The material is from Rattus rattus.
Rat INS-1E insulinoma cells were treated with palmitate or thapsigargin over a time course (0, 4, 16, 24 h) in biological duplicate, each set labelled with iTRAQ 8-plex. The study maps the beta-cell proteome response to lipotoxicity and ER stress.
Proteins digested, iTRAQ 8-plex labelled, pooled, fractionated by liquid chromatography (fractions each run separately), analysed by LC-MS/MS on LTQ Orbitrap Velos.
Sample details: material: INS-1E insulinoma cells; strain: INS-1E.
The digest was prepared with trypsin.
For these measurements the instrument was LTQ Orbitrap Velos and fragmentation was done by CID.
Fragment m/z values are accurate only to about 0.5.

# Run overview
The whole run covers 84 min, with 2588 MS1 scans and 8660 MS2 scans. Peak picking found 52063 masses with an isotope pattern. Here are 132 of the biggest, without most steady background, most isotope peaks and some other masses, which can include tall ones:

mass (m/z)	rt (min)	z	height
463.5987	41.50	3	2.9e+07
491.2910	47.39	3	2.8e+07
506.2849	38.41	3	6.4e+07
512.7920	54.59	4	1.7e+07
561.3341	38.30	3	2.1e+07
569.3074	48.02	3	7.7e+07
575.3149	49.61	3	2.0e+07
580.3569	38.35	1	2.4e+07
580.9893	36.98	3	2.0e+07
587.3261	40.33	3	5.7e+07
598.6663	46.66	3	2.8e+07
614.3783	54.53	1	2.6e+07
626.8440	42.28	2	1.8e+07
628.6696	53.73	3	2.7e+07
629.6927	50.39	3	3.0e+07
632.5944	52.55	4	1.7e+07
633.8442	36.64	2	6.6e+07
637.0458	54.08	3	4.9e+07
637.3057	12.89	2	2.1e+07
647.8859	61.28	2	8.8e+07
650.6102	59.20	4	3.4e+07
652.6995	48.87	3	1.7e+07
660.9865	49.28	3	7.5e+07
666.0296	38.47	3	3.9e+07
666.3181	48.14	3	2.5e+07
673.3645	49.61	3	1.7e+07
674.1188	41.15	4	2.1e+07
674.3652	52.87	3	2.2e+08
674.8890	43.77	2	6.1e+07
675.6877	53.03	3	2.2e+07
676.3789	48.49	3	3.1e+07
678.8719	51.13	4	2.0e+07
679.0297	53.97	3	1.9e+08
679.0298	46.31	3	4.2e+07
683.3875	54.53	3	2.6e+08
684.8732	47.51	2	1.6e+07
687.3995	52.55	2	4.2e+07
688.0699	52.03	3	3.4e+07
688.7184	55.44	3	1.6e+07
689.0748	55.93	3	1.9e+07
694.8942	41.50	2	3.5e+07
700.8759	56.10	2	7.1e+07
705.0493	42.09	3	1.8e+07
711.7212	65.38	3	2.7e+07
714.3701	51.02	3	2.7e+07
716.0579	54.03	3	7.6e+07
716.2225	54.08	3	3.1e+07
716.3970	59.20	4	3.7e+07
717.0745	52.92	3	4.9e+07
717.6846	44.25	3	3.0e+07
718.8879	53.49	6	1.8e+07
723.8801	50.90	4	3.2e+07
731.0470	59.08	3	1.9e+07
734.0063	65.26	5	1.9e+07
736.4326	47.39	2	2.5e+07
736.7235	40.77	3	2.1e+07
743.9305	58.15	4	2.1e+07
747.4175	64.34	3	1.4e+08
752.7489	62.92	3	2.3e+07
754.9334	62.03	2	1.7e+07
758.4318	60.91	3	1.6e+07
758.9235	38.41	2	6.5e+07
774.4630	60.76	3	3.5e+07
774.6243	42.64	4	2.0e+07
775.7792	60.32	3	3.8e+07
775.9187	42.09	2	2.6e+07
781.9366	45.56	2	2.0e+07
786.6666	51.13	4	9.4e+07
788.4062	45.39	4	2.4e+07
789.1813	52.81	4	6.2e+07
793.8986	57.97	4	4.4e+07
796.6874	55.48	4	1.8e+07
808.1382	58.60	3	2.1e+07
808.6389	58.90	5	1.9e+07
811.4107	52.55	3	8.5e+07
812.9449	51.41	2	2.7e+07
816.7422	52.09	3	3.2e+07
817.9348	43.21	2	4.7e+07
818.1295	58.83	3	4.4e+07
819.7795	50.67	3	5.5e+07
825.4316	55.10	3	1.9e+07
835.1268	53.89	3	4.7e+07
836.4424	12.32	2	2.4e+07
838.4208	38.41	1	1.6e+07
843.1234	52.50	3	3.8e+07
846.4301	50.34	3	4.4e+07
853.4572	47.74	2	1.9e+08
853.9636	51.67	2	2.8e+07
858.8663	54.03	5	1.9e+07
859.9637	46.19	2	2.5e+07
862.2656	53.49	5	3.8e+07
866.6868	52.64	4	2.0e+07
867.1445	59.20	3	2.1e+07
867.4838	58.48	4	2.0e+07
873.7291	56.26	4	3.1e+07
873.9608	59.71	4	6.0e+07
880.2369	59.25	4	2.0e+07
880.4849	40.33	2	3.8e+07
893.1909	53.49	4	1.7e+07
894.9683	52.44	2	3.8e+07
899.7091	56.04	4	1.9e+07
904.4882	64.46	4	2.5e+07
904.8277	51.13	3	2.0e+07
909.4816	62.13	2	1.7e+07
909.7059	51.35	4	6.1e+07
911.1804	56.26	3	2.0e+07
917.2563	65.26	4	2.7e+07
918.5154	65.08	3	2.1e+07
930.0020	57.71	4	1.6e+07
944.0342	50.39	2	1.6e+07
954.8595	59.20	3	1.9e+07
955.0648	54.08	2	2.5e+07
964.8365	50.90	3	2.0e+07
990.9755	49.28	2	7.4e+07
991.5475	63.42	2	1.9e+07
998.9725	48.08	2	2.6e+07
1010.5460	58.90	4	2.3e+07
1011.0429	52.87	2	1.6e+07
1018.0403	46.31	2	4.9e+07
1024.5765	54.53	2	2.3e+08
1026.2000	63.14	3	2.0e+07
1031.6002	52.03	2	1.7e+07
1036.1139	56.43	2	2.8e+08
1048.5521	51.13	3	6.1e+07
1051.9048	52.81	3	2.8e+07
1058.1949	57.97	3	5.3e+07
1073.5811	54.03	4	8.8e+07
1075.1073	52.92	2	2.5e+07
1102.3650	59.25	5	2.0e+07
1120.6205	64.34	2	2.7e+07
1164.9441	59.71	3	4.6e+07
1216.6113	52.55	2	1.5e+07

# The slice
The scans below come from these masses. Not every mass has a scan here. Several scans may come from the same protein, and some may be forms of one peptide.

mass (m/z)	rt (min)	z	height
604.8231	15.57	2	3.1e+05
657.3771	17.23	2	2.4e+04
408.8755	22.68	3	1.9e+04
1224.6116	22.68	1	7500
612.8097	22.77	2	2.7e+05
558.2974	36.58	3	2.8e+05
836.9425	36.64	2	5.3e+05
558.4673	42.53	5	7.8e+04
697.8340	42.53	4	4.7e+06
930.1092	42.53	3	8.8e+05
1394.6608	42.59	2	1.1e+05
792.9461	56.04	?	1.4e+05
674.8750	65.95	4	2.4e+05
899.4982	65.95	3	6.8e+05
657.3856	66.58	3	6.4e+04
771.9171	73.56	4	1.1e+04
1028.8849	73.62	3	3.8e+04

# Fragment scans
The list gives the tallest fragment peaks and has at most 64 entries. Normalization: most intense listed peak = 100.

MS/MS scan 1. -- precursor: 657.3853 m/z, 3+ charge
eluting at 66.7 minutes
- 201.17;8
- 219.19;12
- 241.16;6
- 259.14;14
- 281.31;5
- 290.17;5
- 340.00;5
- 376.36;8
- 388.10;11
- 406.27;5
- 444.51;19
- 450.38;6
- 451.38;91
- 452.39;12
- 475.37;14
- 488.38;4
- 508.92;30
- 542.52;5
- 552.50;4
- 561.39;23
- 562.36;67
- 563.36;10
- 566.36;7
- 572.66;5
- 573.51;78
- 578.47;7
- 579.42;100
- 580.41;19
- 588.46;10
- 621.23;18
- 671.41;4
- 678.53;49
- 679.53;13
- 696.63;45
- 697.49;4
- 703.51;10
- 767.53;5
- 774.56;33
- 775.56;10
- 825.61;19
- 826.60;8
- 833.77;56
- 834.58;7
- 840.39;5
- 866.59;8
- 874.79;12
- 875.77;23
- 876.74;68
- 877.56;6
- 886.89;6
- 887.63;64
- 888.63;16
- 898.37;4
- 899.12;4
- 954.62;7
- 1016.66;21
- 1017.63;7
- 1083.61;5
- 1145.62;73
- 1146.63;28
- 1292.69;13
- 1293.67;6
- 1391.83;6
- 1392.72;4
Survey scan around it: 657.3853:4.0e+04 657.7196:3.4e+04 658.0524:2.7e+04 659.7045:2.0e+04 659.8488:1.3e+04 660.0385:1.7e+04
Peptide call: [iTRAQ8plex]-AVLDAIEEFVQK[iTRAQ8plex]
Chance of being right: 99%
From: Poly [ADP-ribose] polymerase (Parp14, F1LZ05, Rattus norvegicus)
Annotated peaks:
451.38 → y1
579.42 → y2
290.17 → y2(2+)
678.53 → y3
340.00 → y3(2+)
825.61 → y4
954.62 → y5
1083.61 → y6
542.52 → y6(2+)
376.36 → b1
475.37 → b2
588.46 → b3
703.51 → b4
774.56 → b5
887.63 → b6
444.51 → b6(2+)
1016.66 → b7
508.92 → b7(2+)
1145.62 → b8
573.51 → b8(2+)
1292.69 → b9
1391.83 → b10
696.63 → b10(2+)
561.39 → y2-H2O
562.36 → y2-NH3
452.39 → y1 iso1
563.36 → y2-NH3 iso1
580.41 → y2 iso1
679.53 → y3 iso1
775.56 → b5 iso1
826.60 → y4 iso1
888.63 → b6 iso1
1017.63 → b7 iso1
1146.63 → b8 iso1
1293.67 → b9 iso1
1392.72 → b10 iso1

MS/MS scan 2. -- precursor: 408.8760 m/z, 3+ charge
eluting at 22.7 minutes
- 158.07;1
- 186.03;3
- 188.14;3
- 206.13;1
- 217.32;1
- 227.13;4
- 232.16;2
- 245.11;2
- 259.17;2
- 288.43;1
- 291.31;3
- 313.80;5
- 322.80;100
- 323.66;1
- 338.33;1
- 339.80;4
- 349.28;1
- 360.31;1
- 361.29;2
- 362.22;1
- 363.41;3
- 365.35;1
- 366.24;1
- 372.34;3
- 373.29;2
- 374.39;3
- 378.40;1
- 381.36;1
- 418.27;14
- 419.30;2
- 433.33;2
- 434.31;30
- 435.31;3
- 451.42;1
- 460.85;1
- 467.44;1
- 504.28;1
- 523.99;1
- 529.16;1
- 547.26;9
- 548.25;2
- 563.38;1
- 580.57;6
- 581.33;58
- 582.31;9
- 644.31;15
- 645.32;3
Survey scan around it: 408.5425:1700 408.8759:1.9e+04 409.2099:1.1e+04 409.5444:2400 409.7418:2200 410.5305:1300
Peptide call: [iTRAQ8plex]-EFPEGEGR
Chance of being right: 99%
From: Interferon-induced, double-stranded RNA-activated protein kinase (Eif2ak2, Q63184, Rattus norvegicus)
Annotated peaks:
232.16 → y2
418.27 → y4
547.26 → y5
644.31 → y6
322.80 → y6(2+)
434.31 → b1
581.33 → b2
313.80 → y6-H2O(2+)
419.30 → y4 iso1
435.31 → b1 iso1
548.25 → y5 iso1
582.31 → b2 iso1
645.32 → y6 iso1

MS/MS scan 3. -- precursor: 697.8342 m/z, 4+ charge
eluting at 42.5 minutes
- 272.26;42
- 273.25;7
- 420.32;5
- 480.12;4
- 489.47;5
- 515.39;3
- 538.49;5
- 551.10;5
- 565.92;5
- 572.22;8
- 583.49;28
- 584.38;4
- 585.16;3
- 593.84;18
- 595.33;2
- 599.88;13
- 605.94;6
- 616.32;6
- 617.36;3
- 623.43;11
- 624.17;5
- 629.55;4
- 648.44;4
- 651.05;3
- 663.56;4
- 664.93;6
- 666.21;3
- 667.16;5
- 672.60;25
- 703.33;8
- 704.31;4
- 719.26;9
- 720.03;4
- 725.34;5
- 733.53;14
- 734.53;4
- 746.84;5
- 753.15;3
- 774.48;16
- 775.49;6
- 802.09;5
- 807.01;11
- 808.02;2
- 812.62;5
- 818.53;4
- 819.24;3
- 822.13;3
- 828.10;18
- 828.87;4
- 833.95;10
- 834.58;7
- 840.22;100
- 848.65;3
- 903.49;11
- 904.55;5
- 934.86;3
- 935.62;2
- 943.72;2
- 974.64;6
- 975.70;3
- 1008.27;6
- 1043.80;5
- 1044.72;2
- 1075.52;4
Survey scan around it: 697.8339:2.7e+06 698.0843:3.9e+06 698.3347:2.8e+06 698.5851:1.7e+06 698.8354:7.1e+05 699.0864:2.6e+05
Peptide call: [iTRAQ8plex]-DLDRVM[Oxidation]DYHFTTAEASTQDPR
Chance of being right: 99%
From: Branched-chain alpha-ketoacid dehydrogenase kinase (Bckdk, Q00972, Rattus norvegicus)
Annotated peaks:
272.26 → y2
616.32 → y5
703.33 → y6
774.48 → y7
903.49 → y8
974.64 → y9
1075.52 → y10
812.62 → y14(2+)
420.32 → b1
648.44 → b3
583.49 → b7(2+)
733.53 → b9(2+)
807.01 → b10(2+)
572.22 → b11(3+)
672.60 → b14(3+)
623.43 → y16-H2O(3+) or b13-H2O(3+)
617.36 → y5 iso1
704.31 → y6 iso1
775.49 → y7 iso1
904.55 → y8 iso1
975.70 → y9 iso1

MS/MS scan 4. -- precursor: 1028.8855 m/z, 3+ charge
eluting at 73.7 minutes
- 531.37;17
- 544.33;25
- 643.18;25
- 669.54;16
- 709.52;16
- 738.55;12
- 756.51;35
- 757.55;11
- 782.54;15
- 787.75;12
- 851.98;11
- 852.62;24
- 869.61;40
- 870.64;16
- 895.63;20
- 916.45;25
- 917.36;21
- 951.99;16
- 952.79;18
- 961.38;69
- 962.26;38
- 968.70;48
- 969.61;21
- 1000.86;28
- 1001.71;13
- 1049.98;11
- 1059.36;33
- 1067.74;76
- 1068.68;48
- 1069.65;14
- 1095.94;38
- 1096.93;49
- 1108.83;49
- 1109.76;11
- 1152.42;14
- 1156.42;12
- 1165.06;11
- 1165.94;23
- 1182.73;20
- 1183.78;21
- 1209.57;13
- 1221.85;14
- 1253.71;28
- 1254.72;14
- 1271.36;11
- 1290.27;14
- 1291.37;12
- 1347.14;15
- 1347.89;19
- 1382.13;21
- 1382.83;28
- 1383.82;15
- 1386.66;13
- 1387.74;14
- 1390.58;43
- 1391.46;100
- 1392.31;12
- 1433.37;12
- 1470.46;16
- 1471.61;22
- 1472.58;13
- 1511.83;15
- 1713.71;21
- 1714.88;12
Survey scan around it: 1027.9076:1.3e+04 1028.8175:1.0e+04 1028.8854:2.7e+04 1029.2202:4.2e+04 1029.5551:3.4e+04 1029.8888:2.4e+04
Peptide call: [iTRAQ8plex]-SNYLLNTTIAGVEEADVVLLVGTNPR with a sodium ion in place of a proton (+21.982 Da) (unlocalised)
Chance of being right: 90%
From: NADH-ubiquinone oxidoreductase 75 kDa subunit, mitochondrial (Ndufs1, Q66HF1, Rattus norvegicus)
Annotated peaks:
544.33 → y5
756.51 → y7
869.61 → y8
968.70 → y9
1067.74 → y10
1182.73 → y11
1253.71 → y12
1382.83 → y13
1095.94 → y21(2+)
1152.42 → y22(2+)
1290.27 → y24(2+)
1347.14 → y25(2+)
669.54 → b3
782.54 → b4
895.63 → b5
851.98 → b13(2+)
916.45 → b14(2+)
951.99 → b15(2+)
1059.36 → b17(2+)
1108.83 → b18(2+)
1165.06 → b19(2+)
1221.85 → b20(2+)
1271.36 → b21(2+)
1156.42 → b19-H2O(2+)
757.55 → y7 iso1
870.64 → y8 iso1
969.61 → y9 iso1
1068.68 → y10 iso1
1254.72 → y12 iso1
1383.82 → y13 iso1

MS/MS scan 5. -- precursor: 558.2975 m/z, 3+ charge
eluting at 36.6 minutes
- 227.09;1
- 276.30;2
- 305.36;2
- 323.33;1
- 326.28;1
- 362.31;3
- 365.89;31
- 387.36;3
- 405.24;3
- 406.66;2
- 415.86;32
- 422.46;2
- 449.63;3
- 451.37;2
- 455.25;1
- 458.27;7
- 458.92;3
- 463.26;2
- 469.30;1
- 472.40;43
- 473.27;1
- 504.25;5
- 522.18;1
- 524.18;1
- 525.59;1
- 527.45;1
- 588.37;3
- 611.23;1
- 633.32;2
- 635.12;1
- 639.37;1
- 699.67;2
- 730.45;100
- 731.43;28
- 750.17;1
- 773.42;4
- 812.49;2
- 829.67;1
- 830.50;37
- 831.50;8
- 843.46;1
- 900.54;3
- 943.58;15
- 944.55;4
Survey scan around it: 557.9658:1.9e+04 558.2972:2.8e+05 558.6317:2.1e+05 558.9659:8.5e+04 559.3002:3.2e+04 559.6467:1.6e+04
Peptide call: [iTRAQ8plex]-GPEGQGLPEVETR
Chance of being right: 99%
From: Coiled-coil domain-containing protein 93 (Ccdc93, Q5BJT7, Rattus norvegicus)
Annotated peaks:
405.24 → y3
504.25 → y4
633.32 → y5
730.45 → y6
365.89 → y6(2+)
843.46 → y7
900.54 → y8
362.31 → b1
588.37 → b3
773.42 → b5
830.50 → b6
415.86 → b6(2+)
943.58 → b7
472.40 → b7(2+)
463.26 → b7-H2O(2+)
731.43 → y6 iso1
831.50 → b6 iso1
944.55 → b7 iso1

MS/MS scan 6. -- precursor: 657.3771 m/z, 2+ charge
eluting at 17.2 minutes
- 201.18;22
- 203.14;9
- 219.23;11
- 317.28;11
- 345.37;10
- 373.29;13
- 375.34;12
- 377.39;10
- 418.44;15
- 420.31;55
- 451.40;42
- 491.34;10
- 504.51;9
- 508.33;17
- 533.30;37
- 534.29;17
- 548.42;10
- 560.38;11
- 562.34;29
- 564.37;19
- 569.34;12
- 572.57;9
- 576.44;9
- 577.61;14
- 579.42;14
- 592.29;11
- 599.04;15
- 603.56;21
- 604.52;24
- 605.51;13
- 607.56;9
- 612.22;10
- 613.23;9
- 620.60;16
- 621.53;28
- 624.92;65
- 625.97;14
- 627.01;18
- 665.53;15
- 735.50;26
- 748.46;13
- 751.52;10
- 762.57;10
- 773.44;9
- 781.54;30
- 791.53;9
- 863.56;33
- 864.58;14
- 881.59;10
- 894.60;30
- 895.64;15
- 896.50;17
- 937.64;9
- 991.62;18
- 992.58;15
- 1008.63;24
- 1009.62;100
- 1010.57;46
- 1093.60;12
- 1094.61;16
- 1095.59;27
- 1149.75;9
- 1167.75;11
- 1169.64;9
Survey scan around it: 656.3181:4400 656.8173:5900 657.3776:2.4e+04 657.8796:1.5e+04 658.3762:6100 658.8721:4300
Peptide call: [iTRAQ8plex]-DLSDAGK[iTRAQ8plex]
Chance of being right: 85%
Other contenders: none of these 15%
From: IQ motif and Sec7 domain ArfGEF 2 (Iqsec2, A0A8I6GKX8, Rattus norvegicus)
Annotated peaks:
451.40 → y1
508.33 → y2
579.42 → y3
781.54 → y5
894.60 → y6
420.31 → b1
533.30 → b2
735.50 → b4
863.56 → b6
534.29 → b2 iso1
864.58 → b6 iso1
895.64 → y6 iso1

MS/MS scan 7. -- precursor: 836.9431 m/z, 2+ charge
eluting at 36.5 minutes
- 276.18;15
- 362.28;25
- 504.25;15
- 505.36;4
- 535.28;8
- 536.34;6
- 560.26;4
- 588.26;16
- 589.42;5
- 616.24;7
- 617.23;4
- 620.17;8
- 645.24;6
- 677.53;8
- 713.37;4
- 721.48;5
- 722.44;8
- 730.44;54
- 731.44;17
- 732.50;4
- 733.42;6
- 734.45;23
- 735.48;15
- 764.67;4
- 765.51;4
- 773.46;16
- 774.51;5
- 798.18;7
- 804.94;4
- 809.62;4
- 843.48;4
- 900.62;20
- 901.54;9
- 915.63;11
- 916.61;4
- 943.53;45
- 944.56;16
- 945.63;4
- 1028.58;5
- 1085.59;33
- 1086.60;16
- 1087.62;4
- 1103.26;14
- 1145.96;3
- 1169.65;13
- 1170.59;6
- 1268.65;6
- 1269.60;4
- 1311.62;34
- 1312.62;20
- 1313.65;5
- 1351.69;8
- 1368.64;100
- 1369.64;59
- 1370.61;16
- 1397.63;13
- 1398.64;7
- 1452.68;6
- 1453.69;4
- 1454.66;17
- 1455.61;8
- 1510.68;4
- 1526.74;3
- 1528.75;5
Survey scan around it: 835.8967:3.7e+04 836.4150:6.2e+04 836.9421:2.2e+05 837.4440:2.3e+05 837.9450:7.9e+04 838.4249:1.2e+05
Same neutral mass as scan 5, in a different charge state and at about the same time. The peaks in common include scan 5's b1, b3, b5, b7, y4, y6, y7 and y8.
Peptide call: [iTRAQ8plex]-GPEGQGLPEVETR
Chance of being right: 99%
From: Coiled-coil domain-containing protein 93 (Ccdc93, Q5BJT7, Rattus norvegicus)
Annotated peaks:
276.18 → y2
504.25 → y4
730.44 → y6
843.48 → y7
900.62 → y8
1028.58 → y9
1085.59 → y10
1311.62 → y12
362.28 → b1
588.26 → b3
645.24 → b4
773.46 → b5
943.53 → b7
1169.65 → b9
1268.65 → b10
1397.63 → b11
616.24 → y5-NH3
713.37 → y6-NH3
560.26 → a3
915.63 → a7
505.36 → y4 iso1
589.42 → b3 iso1
731.44 → y6 iso1
774.51 → b5 iso1
901.54 → y8 iso1
944.56 → b7 iso1
1086.60 → y10 iso1
1170.59 → b9 iso1
1269.60 → b10 iso1
1312.62 → y12 iso1
1398.64 → b11 iso1

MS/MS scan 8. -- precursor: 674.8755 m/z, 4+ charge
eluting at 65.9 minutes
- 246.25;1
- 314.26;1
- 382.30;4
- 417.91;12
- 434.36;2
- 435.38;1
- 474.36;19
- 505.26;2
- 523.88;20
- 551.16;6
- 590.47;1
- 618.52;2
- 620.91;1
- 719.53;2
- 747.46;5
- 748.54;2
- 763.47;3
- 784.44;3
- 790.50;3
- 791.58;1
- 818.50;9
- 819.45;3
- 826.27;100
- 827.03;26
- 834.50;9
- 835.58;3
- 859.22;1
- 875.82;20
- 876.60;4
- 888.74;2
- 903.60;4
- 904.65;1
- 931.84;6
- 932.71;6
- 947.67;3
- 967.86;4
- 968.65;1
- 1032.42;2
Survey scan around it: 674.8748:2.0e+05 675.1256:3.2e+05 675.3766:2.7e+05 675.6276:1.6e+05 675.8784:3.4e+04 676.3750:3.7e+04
Peptide call: [iTRAQ8plex]-EQQEQLSFQQTPIDRLK[iTRAQ8plex]
Chance of being right: 90%
From: TANK protein (Tank, Q8VDA2, Rattus norvegicus)
Annotated peaks:
875.82 → y12(2+)
947.67 → b5
474.36 → b5(2+)
826.27 → b11(2+)
818.50 → y4-NH3

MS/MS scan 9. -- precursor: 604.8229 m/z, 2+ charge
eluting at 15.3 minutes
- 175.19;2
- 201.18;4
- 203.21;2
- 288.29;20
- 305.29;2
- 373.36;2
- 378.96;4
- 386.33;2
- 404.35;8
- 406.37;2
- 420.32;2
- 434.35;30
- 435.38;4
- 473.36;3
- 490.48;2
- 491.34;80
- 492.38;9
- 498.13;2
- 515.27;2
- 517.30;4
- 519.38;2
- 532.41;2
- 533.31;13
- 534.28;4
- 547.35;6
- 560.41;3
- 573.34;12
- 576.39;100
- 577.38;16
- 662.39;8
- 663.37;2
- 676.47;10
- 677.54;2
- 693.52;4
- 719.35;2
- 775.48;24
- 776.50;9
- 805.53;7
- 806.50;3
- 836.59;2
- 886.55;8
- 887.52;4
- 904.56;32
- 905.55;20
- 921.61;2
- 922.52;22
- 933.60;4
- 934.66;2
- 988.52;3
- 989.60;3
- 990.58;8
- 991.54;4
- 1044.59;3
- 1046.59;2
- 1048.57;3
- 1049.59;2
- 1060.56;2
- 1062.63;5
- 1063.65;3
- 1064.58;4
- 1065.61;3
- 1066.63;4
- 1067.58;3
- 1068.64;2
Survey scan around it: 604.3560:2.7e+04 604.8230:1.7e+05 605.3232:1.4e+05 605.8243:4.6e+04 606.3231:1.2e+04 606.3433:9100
Peptide call: [iTRAQ8plex]-ELEEQTR
Chance of being right: 99%
From: Radixin (Rdx, Q5PQK5, Rattus norvegicus)
Annotated peaks:
175.19 → y1
404.35 → y3
533.31 → y4
662.39 → y5
775.48 → y6
434.35 → b1
547.35 → b2
676.47 → b3
805.53 → b4
933.60 → b5
406.37 → a1
519.38 → a2
435.38 → b1 iso1
534.28 → y4 iso1
663.37 → y5 iso1
677.54 → b3 iso1
776.50 → y6 iso1
806.50 → b4 iso1
934.66 → b5 iso1

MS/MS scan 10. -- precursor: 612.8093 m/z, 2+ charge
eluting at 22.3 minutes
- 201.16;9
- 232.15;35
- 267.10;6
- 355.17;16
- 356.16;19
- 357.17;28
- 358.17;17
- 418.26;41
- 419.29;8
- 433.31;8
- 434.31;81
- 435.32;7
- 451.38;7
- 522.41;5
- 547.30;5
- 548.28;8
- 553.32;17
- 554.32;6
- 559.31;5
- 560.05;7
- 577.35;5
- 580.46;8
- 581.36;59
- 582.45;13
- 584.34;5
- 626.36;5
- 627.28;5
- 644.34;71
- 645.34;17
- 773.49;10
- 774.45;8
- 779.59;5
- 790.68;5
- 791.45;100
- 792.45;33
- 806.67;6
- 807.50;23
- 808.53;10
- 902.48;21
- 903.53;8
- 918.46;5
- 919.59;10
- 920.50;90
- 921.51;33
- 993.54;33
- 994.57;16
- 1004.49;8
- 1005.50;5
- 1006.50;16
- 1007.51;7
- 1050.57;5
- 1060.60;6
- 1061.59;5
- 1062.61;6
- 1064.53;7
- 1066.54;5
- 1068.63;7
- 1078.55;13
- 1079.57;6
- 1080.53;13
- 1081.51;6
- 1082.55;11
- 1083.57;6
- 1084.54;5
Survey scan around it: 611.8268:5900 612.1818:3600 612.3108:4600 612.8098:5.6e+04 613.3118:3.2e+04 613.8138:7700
Same neutral mass as scan 2, at another charge and at about the same time. The peaks in common include that scan's b1, b2, y2, y4, y5 and y6.
Peptide call: [iTRAQ8plex]-EFPEGEGR
Chance of being right: 99%
From: Interferon-induced, double-stranded RNA-activated protein kinase (Eif2ak2, Q63184, Rattus norvegicus)
Annotated peaks:
232.15 → y2
418.26 → y4
547.30 → y5
644.34 → y6
791.45 → y7
434.31 → b1
581.36 → b2
807.50 → b4
993.54 → b6
1050.57 → b7
626.36 → y6-H2O
627.28 → y6-NH3
773.49 → y7-H2O
553.32 → a2
419.29 → y4 iso1
435.32 → b1 iso1
582.45 → b2 iso1
645.34 → y6 iso1
792.45 → y7 iso1
808.53 → b4 iso1
994.57 → b6 iso1

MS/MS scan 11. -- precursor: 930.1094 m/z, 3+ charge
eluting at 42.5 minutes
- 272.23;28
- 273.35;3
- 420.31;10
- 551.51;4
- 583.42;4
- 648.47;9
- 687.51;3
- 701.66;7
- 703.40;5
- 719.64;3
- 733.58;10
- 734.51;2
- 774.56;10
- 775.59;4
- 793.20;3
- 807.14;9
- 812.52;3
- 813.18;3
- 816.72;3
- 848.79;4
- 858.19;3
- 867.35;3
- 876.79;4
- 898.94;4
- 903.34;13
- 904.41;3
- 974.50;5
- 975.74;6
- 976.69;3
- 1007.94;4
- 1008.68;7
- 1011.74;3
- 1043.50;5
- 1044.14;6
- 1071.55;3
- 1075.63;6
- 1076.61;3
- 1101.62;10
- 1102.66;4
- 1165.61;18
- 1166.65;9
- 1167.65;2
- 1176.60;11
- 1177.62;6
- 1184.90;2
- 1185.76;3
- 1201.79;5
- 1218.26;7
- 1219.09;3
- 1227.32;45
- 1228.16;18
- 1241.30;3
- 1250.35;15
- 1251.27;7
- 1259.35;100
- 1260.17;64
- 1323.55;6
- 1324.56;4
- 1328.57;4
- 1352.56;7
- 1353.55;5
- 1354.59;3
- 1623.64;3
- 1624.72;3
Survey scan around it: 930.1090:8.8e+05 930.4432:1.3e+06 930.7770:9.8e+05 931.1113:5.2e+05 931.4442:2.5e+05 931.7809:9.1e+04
The same neutral mass as scan 3, at another charge and at about the same time. Shared peaks include that scan's b10(2+), y2, y6, y7, y8, y9, y10 and y14(2+).
Peptide call: [iTRAQ8plex]-DLDRVM[Oxidation]DYHFTTAEASTQDPR
Chance of being right: 99%
From: Branched-chain alpha-ketoacid dehydrogenase kinase (Bckdk, Q00972, Rattus norvegicus)
Annotated peaks:
272.23 → y2
703.40 → y6
774.56 → y7
903.34 → y8
974.50 → y9
1075.63 → y10
1176.60 → y11
1323.55 → y12
1623.64 → y14
812.52 → y14(2+)
420.31 → b1
648.47 → b3
1165.61 → b7
583.42 → b7(2+)
1328.57 → b8
733.58 → b9(2+)
807.14 → b10(2+)
1007.94 → b14(2+)
1043.50 → b15(2+)
1201.79 → b18(2+)
1259.35 → b19(2+)
1250.35 → b19-H2O(2+)
775.59 → y7 iso1
904.41 → y8 iso1
1076.61 → y10 iso1
1166.65 → b7 iso1
1177.62 → y11 iso1
1324.56 → y12 iso1
1624.72 → y14 iso1

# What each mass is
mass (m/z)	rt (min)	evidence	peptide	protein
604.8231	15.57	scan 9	[iTRAQ8plex]-ELEEQTR	Rdx
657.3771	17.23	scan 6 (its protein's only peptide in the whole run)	[iTRAQ8plex]-DLSDAGK[iTRAQ8plex]	Iqsec2 (rests on one peptide)
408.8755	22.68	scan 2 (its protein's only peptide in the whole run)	[iTRAQ8plex]-EFPEGEGR	Eif2ak2 (rests on one peptide)
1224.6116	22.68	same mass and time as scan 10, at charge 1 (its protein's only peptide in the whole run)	[iTRAQ8plex]-EFPEGEGR	Eif2ak2 (rests on one peptide)
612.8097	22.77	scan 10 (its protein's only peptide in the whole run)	[iTRAQ8plex]-EFPEGEGR	Eif2ak2 (rests on one peptide)
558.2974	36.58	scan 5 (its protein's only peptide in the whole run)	[iTRAQ8plex]-GPEGQGLPEVETR	Ccdc93 (rests on one peptide)
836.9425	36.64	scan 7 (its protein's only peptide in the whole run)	[iTRAQ8plex]-GPEGQGLPEVETR	Ccdc93 (rests on one peptide)
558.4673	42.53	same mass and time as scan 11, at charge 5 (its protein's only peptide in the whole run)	[iTRAQ8plex]-DLDRVM[Oxidation]DYHFTTAEASTQDPR	Bckdk (rests on one peptide)
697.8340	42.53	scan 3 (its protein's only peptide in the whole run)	[iTRAQ8plex]-DLDRVM[Oxidation]DYHFTTAEASTQDPR	Bckdk (rests on one peptide)
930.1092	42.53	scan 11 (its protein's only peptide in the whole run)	[iTRAQ8plex]-DLDRVM[Oxidation]DYHFTTAEASTQDPR	Bckdk (rests on one peptide)
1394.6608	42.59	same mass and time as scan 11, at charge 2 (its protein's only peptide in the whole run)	[iTRAQ8plex]-DLDRVM[Oxidation]DYHFTTAEASTQDPR	Bckdk (rests on one peptide)
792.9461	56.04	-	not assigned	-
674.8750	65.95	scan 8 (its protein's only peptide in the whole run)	[iTRAQ8plex]-EQQEQLSFQQTPIDRLK[iTRAQ8plex]	Tank (rests on one peptide)
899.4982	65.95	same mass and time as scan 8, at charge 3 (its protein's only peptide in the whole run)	[iTRAQ8plex]-EQQEQLSFQQTPIDRLK[iTRAQ8plex]	Tank (rests on one peptide)
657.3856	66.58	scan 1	[iTRAQ8plex]-AVLDAIEEFVQK[iTRAQ8plex]	Parp14
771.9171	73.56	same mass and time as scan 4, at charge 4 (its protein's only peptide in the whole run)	[iTRAQ8plex]-SNYLLNTTIAGVEEADVVLLVGTNPR with a sodium ion in place of a proton (+21.982 Da) (unlocalised)	Ndufs1 (rests on one peptide)
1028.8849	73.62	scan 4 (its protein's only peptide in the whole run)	[iTRAQ8plex]-SNYLLNTTIAGVEEADVVLLVGTNPR with a sodium ion in place of a proton (+21.982 Da); the site is not settled	Ndufs1 (rests on one peptide)